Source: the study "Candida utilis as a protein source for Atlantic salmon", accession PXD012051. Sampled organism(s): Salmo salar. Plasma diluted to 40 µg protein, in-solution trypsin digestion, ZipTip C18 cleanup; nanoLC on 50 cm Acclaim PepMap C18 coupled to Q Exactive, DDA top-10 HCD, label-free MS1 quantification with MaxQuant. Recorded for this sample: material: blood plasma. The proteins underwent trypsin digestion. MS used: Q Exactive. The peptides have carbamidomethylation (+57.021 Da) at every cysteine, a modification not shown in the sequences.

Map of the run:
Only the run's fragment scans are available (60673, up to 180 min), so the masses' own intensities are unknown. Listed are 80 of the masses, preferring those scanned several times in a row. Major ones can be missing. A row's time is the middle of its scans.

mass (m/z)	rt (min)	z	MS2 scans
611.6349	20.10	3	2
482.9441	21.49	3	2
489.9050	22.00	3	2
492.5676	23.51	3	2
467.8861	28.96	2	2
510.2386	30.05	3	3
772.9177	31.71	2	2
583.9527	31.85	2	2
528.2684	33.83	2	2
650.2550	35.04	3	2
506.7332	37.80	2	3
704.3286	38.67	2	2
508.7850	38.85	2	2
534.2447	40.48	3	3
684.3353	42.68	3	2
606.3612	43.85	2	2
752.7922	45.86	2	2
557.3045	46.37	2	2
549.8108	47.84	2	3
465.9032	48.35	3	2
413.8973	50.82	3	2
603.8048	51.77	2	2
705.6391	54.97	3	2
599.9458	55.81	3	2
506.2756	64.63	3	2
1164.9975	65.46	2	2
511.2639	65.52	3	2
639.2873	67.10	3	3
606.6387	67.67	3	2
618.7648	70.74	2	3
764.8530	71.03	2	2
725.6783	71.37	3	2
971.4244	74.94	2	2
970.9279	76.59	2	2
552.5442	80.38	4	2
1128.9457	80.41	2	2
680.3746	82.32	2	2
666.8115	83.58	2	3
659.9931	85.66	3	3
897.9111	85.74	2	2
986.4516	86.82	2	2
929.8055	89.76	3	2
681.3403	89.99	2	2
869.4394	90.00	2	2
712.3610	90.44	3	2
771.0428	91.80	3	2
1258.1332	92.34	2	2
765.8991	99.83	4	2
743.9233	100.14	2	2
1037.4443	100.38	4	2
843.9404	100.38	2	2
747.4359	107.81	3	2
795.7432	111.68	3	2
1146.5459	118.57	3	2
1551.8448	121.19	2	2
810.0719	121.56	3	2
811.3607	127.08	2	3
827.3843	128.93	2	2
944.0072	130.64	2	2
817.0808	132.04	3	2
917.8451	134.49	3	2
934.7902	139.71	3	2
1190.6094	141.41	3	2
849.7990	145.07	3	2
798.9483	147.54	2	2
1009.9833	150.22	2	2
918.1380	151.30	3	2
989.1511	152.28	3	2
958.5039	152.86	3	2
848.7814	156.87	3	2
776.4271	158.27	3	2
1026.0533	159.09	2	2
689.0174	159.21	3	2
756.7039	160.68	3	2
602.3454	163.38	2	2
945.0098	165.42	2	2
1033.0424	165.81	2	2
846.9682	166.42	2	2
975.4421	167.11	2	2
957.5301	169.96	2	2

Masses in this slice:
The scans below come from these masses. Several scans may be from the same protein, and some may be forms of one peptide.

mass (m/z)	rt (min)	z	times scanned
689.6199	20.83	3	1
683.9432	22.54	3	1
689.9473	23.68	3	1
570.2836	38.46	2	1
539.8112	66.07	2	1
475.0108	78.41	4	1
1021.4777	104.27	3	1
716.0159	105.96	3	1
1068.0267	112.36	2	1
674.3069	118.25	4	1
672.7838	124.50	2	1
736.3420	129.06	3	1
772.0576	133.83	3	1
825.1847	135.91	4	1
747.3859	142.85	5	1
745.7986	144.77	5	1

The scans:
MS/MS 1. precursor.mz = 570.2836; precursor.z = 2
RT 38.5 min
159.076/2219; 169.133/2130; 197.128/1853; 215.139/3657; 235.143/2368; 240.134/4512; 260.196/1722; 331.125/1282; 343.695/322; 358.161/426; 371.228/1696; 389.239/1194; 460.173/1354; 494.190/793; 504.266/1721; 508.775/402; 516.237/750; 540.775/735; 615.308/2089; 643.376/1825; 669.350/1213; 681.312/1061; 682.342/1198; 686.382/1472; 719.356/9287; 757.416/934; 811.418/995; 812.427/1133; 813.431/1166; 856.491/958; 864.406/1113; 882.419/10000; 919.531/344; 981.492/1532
Match: ASVYSQDELK (99%)
Source protein: EGF-like domain-containing protein (LOC106606371, A0A1S3S0Q1)
Identified fragments: 260.20 is y2; 389.24 is y3; 504.27 is y4; 719.36 is y6; 882.42 is y7; 981.49 is y8; 159.08 is b2; 371.23 is y3-H2O; 864.41 is y7-H2O; 240.13 is b3-H2O; 331.13 is internal SQD; 358.16 is internal DEL; 494.19 is internal YSQD

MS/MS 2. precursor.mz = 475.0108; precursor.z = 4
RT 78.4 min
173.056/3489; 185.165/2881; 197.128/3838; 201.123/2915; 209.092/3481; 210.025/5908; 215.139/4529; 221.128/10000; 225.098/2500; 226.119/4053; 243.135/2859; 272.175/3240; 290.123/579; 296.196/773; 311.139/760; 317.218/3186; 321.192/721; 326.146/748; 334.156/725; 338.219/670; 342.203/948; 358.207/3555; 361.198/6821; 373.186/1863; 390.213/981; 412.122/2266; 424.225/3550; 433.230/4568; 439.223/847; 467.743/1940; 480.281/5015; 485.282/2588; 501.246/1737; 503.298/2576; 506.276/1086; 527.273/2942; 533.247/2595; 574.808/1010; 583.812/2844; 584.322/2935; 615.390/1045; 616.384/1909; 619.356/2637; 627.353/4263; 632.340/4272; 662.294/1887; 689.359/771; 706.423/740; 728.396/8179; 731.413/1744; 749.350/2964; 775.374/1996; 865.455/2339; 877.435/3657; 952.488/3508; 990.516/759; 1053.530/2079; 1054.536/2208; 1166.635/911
Match: FNKLEVLTSHTFYGLK (99%)
Source protein: Insulin-like growth factor-binding protein complex acid labile subunit (LOC106607361, A0A1S3S5X3)
Identified fragments: 317.22 is y3; 480.28 is y4; 627.35 is y5; 728.40 is y6; 865.46 is y7; 433.23 is y7++; 952.49 is y8; 1053.53 is y9; 527.27 is y9++; 583.81 is y10++; 390.21 is b3; 503.30 is b4; 632.34 is b5; 731.41 is b6; 467.74 is y8-H2O++; 574.81 is y10-H2O++; 689.36 is y12-NH3++; 373.19 is b3-NH3; 485.28 is b4-H2O; 326.15 is internal TSH; 342.20 is internal LEV; 1054.54 is y9 isotope

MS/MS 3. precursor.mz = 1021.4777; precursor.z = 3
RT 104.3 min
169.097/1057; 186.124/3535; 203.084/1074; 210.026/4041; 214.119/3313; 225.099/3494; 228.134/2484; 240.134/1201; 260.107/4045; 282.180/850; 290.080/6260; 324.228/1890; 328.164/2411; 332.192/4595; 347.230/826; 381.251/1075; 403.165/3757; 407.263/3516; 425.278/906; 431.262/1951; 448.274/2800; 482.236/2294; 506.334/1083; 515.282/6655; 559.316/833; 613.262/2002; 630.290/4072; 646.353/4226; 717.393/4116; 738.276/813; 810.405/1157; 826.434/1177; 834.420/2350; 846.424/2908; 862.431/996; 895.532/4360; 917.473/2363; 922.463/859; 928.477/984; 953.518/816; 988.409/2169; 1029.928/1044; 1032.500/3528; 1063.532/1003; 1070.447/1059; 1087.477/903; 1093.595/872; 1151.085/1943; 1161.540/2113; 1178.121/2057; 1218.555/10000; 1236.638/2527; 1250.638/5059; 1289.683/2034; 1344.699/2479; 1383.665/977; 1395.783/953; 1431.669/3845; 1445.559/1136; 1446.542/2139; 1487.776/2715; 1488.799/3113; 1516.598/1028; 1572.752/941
Match: CEINIQDDVMTVNVNVGEDAEASQVAGGK (99%)
Source protein: EGF-like domain-containing protein (LOC106606371, A0A1S3S0Q1)
Identified fragments: 332.19 is y4; 431.26 is y5; 559.32 is y6; 646.35 is y7; 717.39 is y8; 846.42 is y9; 917.47 is y10; 1032.50 is y11; 1161.54 is y12; 1218.56 is y13; 1431.67 is y15; 290.08 is b2; 403.17 is b3; 630.29 is b5; 988.41 is b8; 1087.48 is b9; 186.12 is y2-H2O; 613.26 is b5-NH3; 1070.45 is b9-NH3; 228.13 is internal VAG; 328.16 is internal NVN

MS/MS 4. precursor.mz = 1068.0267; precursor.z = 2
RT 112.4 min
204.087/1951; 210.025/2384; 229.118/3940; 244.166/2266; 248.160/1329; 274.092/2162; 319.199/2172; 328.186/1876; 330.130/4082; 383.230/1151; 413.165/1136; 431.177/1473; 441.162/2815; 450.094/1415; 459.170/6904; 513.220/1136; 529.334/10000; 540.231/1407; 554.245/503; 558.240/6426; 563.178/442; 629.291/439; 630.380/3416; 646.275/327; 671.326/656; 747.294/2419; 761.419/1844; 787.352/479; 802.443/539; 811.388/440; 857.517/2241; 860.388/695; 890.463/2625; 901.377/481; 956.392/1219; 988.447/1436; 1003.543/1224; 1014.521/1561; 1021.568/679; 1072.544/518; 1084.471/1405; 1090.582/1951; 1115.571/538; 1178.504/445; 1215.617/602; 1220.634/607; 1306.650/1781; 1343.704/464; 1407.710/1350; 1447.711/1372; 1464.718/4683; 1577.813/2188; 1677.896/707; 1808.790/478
Match: N[+0.9840]DVEVIGTSESLEMTPLATK (98%)
Source protein: EGF-like domain-containing protein (LOC106606371, A0A1S3S0Q1)
Identified fragments: 248.16 is y2; 319.20 is y3; 529.33 is y5; 630.38 is y6; 761.42 is y7; 890.46 is y8; 1003.54 is y9; 1090.58 is y10; 1306.65 is y12; 1407.71 is y13; 1464.72 is y14; 1577.81 is y15; 330.13 is b3; 459.17 is b4; 558.24 is b5; 671.33 is b6; 1447.71 is y14-NH3; 441.16 is b4-H2O; 540.23 is b5-H2O; 811.39 is b8-H2O; 431.18 is a4; 229.12 is internal VE; 328.19 is internal VEV; 383.23 is internal TPLA

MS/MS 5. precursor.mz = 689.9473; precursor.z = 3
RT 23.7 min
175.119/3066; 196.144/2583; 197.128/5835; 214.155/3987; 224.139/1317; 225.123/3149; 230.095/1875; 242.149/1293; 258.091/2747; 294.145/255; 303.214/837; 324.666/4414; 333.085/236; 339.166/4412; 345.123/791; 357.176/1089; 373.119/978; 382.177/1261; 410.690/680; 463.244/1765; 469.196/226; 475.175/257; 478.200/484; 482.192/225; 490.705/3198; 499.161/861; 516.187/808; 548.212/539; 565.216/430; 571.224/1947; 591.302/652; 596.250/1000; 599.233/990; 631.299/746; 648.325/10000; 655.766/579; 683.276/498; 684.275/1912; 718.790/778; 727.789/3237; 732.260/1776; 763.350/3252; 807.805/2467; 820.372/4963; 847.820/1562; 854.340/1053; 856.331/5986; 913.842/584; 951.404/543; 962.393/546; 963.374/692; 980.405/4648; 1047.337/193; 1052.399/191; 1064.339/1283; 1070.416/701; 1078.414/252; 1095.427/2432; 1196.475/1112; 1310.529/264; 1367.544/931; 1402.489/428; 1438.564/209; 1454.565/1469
Match: QLDPCSGNTDCGN[+0.9840]GQCKR (99%)
Source protein: EGF-like domain-containing protein (LOC106606371, A0A1S3S0Q1)
Identified fragments: 175.12 is y1; 303.21 is y2; 463.24 is y3; 591.30 is y4; 648.33 is y5; 324.67 is y5++; 763.35 is y6; 382.18 is y6++; 820.37 is y7; 410.69 is y7++; 980.41 is y8; 490.71 is y8++; 1095.43 is y9; 1196.48 is y10; 1310.53 is y11; 655.77 is y11++; 1367.54 is y12; 684.28 is y12++; 1454.57 is y13; 727.79 is y13++; 807.81 is y14++; 856.33 is y15++; 571.22 is y15+++; 913.84 is y16++; 242.15 is b2; 357.18 is b3; 631.30 is y5-NH3; 963.37 is y8-NH3; 482.19 is y8-NH3++; 718.79 is y13-H2O++; 847.82 is y15-NH3++; 224.14 is b2-H2O; 225.12 is b2-NH3; 339.17 is b3-H2O; 596.25 is b5-H2O; 683.28 is b6-H2O; 854.34 is b8-H2O; 1070.42 is b10-H2O; 1402.49 is b13-H2O; 214.16 is a2; 230.10 is internal PC-CO; 258.09 is internal PC; 333.09 is internal DCG; 345.12 is internal PCS; 373.12 is internal DPC; 516.19 is internal PCSGN

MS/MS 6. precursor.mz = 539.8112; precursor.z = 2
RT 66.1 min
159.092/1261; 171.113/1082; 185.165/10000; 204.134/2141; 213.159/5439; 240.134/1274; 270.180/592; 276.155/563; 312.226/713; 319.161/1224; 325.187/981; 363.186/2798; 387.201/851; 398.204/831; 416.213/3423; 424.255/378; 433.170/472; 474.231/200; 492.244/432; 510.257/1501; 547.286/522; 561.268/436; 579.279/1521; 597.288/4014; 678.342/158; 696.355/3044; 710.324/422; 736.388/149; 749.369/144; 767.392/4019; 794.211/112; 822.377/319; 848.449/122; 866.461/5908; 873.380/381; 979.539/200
Match: VIVAVSFSEK (99%)
Source protein: EGF-like domain-containing protein (LOC106606371, A0A1S3S0Q1)
Identified fragments: 276.16 is y2; 363.19 is y3; 510.26 is y4; 597.29 is y5; 696.36 is y6; 767.39 is y7; 866.46 is y8; 979.54 is y9; 213.16 is b2; 312.23 is b3; 492.24 is y4-H2O; 579.28 is y5-H2O; 678.34 is y6-H2O; 848.45 is y8-H2O; 185.17 is a2; 171.11 is internal VA; 270.18 is internal VAV

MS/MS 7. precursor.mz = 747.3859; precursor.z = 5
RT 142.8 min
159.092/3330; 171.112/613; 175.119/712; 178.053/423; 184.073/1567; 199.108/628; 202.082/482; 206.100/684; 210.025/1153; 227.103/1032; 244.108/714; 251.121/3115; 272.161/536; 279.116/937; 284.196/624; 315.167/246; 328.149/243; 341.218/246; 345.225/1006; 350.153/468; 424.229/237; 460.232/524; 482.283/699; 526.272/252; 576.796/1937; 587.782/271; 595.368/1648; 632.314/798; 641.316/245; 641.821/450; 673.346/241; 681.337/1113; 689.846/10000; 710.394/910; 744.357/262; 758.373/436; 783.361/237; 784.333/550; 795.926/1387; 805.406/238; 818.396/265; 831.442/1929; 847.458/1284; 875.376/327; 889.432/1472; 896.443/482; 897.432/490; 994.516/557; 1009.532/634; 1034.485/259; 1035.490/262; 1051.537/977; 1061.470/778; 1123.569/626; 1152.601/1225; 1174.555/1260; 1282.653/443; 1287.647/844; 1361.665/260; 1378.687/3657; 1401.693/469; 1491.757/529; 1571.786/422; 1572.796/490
Match: MFAGLSHMWLLNLGWNSLAVLPETGFHDLHGLR (99%)
Source protein: a variant or close relative of Insulin-like growth factor-binding protein complex acid labile subunit (LOC106607361, A0A1S3S5X3)
Identified fragments: 175.12 is y1; 345.23 is y3; 482.28 is y4; 595.37 is y5; 710.39 is y6; 847.46 is y7; 424.23 is y7++; 994.52 is y8; 1051.54 is y9; 526.27 is y9++; 1152.60 is y10; 576.80 is y10++; 641.32 is y11++; 1378.69 is y12; 689.85 is y12++; 460.23 is y12+++; 1491.76 is y13; 795.93 is y14++; 831.44 is y15++; 279.12 is b2; 350.15 is b3; 744.36 is b7; 875.38 is b8; 1061.47 is b9; 1174.56 is b10; 587.78 is b10++; 1287.65 is b11; 1401.69 is b12; 1571.79 is b14; 632.31 is y11-H2O++; 1361.67 is y12-NH3; 681.34 is y12-NH3++; 1282.65 is b23-NH3++; 251.12 is a2; 171.11 is internal GL; 184.07 is internal NS-H2O; 199.11 is internal PE-CO; 202.08 is internal NS; 227.10 is internal PE; 244.11 is internal GW; 272.16 is internal SLA; 284.20 is internal LAV; 315.17 is internal NSL; 328.15 is internal PET; 341.22 is internal LLN; 159.09 is Imm-W; 1572.80 is b14 isotope

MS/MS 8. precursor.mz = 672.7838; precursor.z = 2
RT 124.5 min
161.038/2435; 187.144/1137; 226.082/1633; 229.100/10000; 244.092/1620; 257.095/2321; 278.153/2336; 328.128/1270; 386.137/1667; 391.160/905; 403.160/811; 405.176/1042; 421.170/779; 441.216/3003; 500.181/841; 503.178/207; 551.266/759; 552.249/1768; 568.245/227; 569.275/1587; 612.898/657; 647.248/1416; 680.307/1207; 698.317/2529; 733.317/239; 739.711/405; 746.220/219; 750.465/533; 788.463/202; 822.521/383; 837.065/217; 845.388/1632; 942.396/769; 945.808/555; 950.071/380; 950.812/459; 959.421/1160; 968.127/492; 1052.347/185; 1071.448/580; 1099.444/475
Match: no reliable match

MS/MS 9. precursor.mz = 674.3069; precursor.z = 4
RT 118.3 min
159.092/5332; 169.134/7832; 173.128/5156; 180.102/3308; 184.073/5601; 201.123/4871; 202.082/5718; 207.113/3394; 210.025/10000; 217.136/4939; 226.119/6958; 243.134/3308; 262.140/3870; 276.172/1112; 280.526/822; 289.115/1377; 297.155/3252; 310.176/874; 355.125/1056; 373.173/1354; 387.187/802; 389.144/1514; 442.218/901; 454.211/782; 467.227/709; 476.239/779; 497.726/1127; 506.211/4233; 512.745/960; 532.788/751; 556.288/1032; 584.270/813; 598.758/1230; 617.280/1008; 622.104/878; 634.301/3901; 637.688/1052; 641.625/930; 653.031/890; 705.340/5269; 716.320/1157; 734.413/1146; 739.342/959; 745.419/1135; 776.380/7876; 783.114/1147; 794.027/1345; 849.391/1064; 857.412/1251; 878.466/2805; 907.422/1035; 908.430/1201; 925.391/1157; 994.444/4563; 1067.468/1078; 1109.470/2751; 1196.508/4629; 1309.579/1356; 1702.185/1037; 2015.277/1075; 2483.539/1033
Match: ISNSWDMFKEFLSDSMAAKDEDK (99%)
Source protein: EGF-like domain-containing protein (LOC106606371, A0A1S3S0Q1)
Identified fragments: 262.14 is y2; 506.21 is y4; 634.30 is y5; 705.34 is y6; 776.38 is y7; 907.42 is y8; 454.21 is y8++; 994.44 is y9; 497.73 is y9++; 1109.47 is y10; 1196.51 is y11; 598.76 is y11++; 1309.58 is y12; 857.41 is y15++; 794.03 is y20+++; 201.12 is b2; 373.17 is y3-H2O; 617.28 is y5-NH3; 297.16 is b3-H2O; 173.13 is a2; 184.07 is internal SN-H2O; 202.08 is internal SN; 276.17 is internal FK; 289.12 is internal SNS; 389.14 is internal SWD; 159.09 is Imm-W

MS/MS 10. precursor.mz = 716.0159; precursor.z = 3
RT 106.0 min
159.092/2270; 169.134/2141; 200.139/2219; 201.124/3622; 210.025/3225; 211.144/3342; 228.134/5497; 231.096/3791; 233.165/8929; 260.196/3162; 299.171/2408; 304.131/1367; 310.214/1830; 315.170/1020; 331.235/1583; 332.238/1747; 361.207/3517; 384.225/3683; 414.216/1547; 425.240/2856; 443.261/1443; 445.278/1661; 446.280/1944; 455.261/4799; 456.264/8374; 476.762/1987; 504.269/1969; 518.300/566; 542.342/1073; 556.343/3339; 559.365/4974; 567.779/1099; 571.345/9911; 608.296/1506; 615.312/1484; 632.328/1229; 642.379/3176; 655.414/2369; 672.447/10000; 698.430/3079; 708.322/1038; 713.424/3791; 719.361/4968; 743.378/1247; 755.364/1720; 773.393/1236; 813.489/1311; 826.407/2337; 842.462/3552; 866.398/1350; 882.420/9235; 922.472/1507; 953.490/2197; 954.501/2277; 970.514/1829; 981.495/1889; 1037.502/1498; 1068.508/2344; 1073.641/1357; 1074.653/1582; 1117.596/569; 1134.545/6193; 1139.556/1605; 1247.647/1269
Relative to scan 1, the neutral mass is about 1006.47 Da heavier. The peaks in common include scan 1's y2, y4, y6, y7 and y8.
Match: TEVQWVTYASVYSQDELK (99%)
Source protein: EGF-like domain-containing protein (LOC106606371, A0A1S3S0Q1)
Identified fragments: 260.20 is y2; 504.27 is y4; 632.33 is y5; 719.36 is y6; 882.42 is y7; 981.50 is y8; 1068.51 is y9; 1139.56 is y10; 231.10 is b2; 743.38 is b6; 826.41 is b7-H2O; 159.09 is Imm-W

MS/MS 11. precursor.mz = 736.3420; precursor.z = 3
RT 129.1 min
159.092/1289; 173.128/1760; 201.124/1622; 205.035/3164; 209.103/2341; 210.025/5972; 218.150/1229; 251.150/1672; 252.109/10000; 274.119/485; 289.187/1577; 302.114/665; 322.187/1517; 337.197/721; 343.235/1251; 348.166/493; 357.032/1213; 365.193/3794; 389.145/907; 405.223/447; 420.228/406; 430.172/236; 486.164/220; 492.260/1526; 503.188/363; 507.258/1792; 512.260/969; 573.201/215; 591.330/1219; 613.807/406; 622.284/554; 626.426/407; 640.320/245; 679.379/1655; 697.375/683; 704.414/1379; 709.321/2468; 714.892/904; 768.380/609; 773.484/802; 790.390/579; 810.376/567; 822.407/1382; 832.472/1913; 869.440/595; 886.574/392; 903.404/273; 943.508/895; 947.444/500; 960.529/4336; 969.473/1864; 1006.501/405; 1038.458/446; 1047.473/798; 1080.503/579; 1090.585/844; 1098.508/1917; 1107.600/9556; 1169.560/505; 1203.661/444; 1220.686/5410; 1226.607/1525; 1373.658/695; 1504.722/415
Relative to scan 9, the neutral mass is about 487.19 Da lighter. The peaks in common include that scan's b2. Moved by the same mass: scan 9's y6 to 218.15 (y2 here), y7 to 289.19 (y3 here), y8 to 420.23 (y4 here), y9 to 507.26 (y5 here), y10 to 622.28 (y6 here).
Match: ISNSWDMFKEFLSDSMAAK (99%)
Source protein: EGF-like domain-containing protein (LOC106606371, A0A1S3S0Q1)
Identified fragments: 218.15 is y2; 289.19 is y3; 420.23 is y4; 507.26 is y5; 622.28 is y6; 709.32 is y7; 822.41 is y8; 969.47 is y9; 1098.51 is y10; 1226.61 is y11; 613.81 is y11++; 1373.66 is y12; 1504.72 is y13; 810.38 is y14++; 903.40 is y15++; 1047.47 is y18++; 201.12 is b2; 1080.50 is y10-H2O; 1038.46 is y18-H2O++; 173.13 is a2; 389.15 is internal SWD; 503.19 is internal NSWD; 159.09 is Imm-W

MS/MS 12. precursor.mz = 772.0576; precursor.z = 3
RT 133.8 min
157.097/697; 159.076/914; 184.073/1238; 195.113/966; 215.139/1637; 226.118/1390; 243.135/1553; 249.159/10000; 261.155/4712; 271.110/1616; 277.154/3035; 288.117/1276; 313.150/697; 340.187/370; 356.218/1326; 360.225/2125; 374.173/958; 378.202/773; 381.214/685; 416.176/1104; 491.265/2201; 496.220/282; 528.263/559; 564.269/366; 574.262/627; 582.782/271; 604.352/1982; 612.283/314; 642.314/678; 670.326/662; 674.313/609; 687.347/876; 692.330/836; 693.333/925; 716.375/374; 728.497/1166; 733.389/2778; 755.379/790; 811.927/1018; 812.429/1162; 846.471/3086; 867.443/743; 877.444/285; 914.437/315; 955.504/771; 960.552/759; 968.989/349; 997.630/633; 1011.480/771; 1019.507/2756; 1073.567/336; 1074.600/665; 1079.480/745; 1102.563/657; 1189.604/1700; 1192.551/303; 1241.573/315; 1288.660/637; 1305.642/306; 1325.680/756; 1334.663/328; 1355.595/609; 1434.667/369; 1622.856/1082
Match: YLTGEQPSLTENLLELMVNK with a sodium ion in place of a proton (+21.982 Da) (unlocalised) (90%)
Source protein: EGF-like domain-containing protein (LOC106606371, A0A1S3S0Q1)
Identified fragments: 261.16 is y2; 360.23 is y3; 491.27 is y4; 604.35 is y5; 733.39 is y6; 846.47 is y7; 1325.68 is y11; 1622.86 is y14; 811.93 is y14++; 968.99 is y17++; 1019.51 is y18++; 277.15 is b2; 378.20 is b3; 564.27 is b5; 692.33 is b6; 1241.57 is b11; 1355.60 is b12; 716.38 is y6-NH3; 867.44 is y15-NH3++; 674.31 is b6-H2O; 249.16 is a2; 159.08 is internal TG; 215.14 is internal LT; 226.12 is internal QP; 243.14 is internal LE; 313.15 is internal QPS; 356.22 is internal LLE; 374.17 is internal ELM; 416.18 is internal TGEQ; 812.43 is y14++ isotope

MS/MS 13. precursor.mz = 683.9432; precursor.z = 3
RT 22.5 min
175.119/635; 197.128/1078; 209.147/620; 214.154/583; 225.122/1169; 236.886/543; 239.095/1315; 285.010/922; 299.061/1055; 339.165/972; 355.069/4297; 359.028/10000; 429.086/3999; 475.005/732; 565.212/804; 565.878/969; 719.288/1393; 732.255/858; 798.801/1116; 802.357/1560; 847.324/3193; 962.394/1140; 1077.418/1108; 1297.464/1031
Match: QLDPCSGNTDCGN[-17.0265]GQCKR (25%); or QLDPCSGNTDCGNGQ[-17.0265]CKR (15%)
Source protein: EGF-like domain-containing protein (LOC106606371, A0A1S3S0Q1), if the peptide is right
Identified fragments (best match): 175.12 is y1; 802.36 is y7; 962.39 is y8; 1077.42 is y9; 798.80 is y14++; 847.32 is y15++; 225.12 is b2-NH3; 339.17 is b3-H2O; 214.15 is a2

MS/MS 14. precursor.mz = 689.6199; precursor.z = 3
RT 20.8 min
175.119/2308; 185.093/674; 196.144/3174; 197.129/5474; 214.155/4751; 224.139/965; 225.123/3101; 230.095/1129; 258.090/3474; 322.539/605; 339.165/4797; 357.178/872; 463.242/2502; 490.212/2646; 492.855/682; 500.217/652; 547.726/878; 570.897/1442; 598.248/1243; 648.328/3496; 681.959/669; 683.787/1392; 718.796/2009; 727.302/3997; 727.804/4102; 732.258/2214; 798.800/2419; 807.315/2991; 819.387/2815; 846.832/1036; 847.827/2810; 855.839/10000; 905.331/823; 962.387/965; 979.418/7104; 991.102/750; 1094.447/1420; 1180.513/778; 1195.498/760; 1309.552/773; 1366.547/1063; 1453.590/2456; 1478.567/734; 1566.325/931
Compared with scan 5, this peptide measures about 0.98 Da lighter. Recurring here: that scan's b3, y1, y3 and y5. Shifted by that mass, divided by the ion's charge: scan 5's y7 to 819.39, y8 to 979.42, y8++ to 490.21, y9 to 1094.45, y10 to 1195.50.
Match: QLDPCSGNTDCGNGQCKR (99%)
Source protein: EGF-like domain-containing protein (LOC106606371, A0A1S3S0Q1)
Identified fragments: 175.12 is y1; 463.24 is y3; 648.33 is y5; 819.39 is y7; 979.42 is y8; 490.21 is y8++; 1094.45 is y9; 547.73 is y9++; 1195.50 is y10; 598.25 is y10++; 1309.55 is y11; 1366.55 is y12; 683.79 is y12++; 1453.59 is y13; 727.30 is y13++; 807.32 is y14++; 855.84 is y15++; 570.90 is y15+++; 357.18 is b3; 962.39 is y8-NH3; 718.80 is y13-NH3++; 798.80 is y14-NH3++; 846.83 is y15-H2O++; 224.14 is b2-H2O; 225.12 is b2-NH3; 339.17 is b3-H2O; 214.16 is a2; 230.10 is internal PC-CO; 258.09 is internal PC; 727.80 is y13++ isotope

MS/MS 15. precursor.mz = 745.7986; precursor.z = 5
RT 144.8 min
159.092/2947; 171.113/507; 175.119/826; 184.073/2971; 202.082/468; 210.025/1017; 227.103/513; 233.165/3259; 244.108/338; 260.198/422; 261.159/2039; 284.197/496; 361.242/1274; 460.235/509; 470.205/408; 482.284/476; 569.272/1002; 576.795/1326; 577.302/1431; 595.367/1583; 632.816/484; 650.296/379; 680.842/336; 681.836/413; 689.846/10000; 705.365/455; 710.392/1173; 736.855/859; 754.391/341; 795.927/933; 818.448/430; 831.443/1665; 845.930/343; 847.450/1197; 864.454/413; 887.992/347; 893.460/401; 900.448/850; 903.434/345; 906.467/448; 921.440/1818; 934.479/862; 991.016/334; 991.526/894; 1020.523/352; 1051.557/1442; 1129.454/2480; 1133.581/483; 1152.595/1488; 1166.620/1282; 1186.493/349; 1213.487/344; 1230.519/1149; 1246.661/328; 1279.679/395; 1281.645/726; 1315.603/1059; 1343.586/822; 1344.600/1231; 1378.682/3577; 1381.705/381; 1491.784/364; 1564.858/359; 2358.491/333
Match: LFAGLPHMWLLNLGWNSLAVLPETGFHDLHGLR (99%)
Source protein: Insulin-like growth factor-binding protein complex acid labile subunit (LOC106607361, A0A1S3S5X3)
Identified fragments: 175.12 is y1; 482.28 is y4; 595.37 is y5; 710.39 is y6; 847.45 is y7; 1051.56 is y9; 1152.60 is y10; 576.80 is y10++; 1281.65 is y11; 1378.68 is y12; 689.85 is y12++; 460.24 is y12+++; 1491.78 is y13; 795.93 is y14++; 831.44 is y15++; 887.99 is y16++; 261.16 is b2; 1166.62 is b10; 1279.68 is b11; 632.82 is y11-NH3++; 680.84 is y12-H2O++; 233.17 is a2; 171.11 is internal GL; 184.07 is internal NS-H2O; 202.08 is internal NS; 227.10 is internal PE; 244.11 is internal GW; 284.20 is internal LAV; 159.09 is Imm-W; 577.30 is y10++ isotope

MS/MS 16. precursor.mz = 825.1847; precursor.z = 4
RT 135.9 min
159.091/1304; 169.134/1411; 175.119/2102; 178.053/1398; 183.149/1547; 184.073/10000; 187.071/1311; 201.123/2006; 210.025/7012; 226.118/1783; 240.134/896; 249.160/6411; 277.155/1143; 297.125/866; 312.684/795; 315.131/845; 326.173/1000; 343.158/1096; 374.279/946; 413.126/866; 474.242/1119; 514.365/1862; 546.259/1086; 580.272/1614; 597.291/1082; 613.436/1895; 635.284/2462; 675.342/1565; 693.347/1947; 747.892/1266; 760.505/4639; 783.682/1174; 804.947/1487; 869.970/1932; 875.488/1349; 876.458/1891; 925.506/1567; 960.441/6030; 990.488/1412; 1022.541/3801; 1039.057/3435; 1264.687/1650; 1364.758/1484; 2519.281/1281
Match: YLTGEQPSLTENLLELMVNKFSGEVEKVK via the M+2 peak (85%)
Source protein: EGF-like domain-containing protein (LOC106606371, A0A1S3S0Q1)
Identified fragments: 374.28 is y3; 875.49 is y8; 1022.54 is y9; 1264.69 is y11; 747.89 is y13++; 925.51 is y16++; 1039.06 is y18++; 277.16 is b2; 546.26 is b5-H2O; 249.16 is a2; 315.13 is internal GEQ

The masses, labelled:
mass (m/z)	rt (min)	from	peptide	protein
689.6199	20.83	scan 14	QLDPCSGNTDCGNGQCKR	EGF-like domain-containing protein (A0A1S3S0Q1)
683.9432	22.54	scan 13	QLDPCSGNTDCGN[-17.0265]GQCKR (only a guess)	EGF-like domain-containing protein (A0A1S3S0Q1), if the peptide is right
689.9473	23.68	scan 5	QLDPCSGNTDCGN[+0.9840]GQCKR	EGF-like domain-containing protein (A0A1S3S0Q1)
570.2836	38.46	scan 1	ASVYSQDELK	EGF-like domain-containing protein (A0A1S3S0Q1)
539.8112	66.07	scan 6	VIVAVSFSEK	EGF-like domain-containing protein (A0A1S3S0Q1)
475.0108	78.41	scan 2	FNKLEVLTSHTFYGLK	Insulin-like growth factor-binding protein complex acid labile subunit (A0A1S3S5X3)
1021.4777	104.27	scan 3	CEINIQDDVMTVNVNVGEDAEASQVAGGK	EGF-like domain-containing protein (A0A1S3S0Q1)
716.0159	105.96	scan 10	TEVQWVTYASVYSQDELK	EGF-like domain-containing protein (A0A1S3S0Q1)
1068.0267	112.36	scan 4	N[+0.9840]DVEVIGTSESLEMTPLATK	EGF-like domain-containing protein (A0A1S3S0Q1)
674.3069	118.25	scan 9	ISNSWDMFKEFLSDSMAAKDEDK	EGF-like domain-containing protein (A0A1S3S0Q1)
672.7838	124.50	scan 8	unassigned	-
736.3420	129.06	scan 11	ISNSWDMFKEFLSDSMAAK	EGF-like domain-containing protein (A0A1S3S0Q1)
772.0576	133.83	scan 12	YLTGEQPSLTENLLELMVNK, carrying a sodium ion in place of a proton (+21.982 Da) at an undetermined site	EGF-like domain-containing protein (A0A1S3S0Q1)
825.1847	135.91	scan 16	YLTGEQPSLTENLLELMVNKFSGEVEKVK via the M+2 peak	EGF-like domain-containing protein (A0A1S3S0Q1)
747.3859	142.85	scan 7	MFAGLSHMWLLNLGWNSLAVLPETGFHDLHGLR	a variant or close relative of Insulin-like growth factor-binding protein complex acid labile subunit (A0A1S3S5X3)
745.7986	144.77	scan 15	LFAGLPHMWLLNLGWNSLAVLPETGFHDLHGLR	Insulin-like growth factor-binding protein complex acid labile subunit (A0A1S3S5X3)

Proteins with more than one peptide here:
- Scans 1, 3, 4, 5, 6, 9, 10, 11, 12, 14 and 16: 10 peptides of EGF-like domain-containing protein (LOC106606371, A0A1S3S0Q1). These scans cover residues 125-165, 192-220, 283-302, 342-351, 445-462 and 482-510 of its 512 residues. Scan 13 may belong here too.
- Scans 2, 7 and 15: 3 peptides of Insulin-like growth factor-binding protein complex acid labile subunit (LOC106607361, A0A1S3S5X3) or of its close relatives.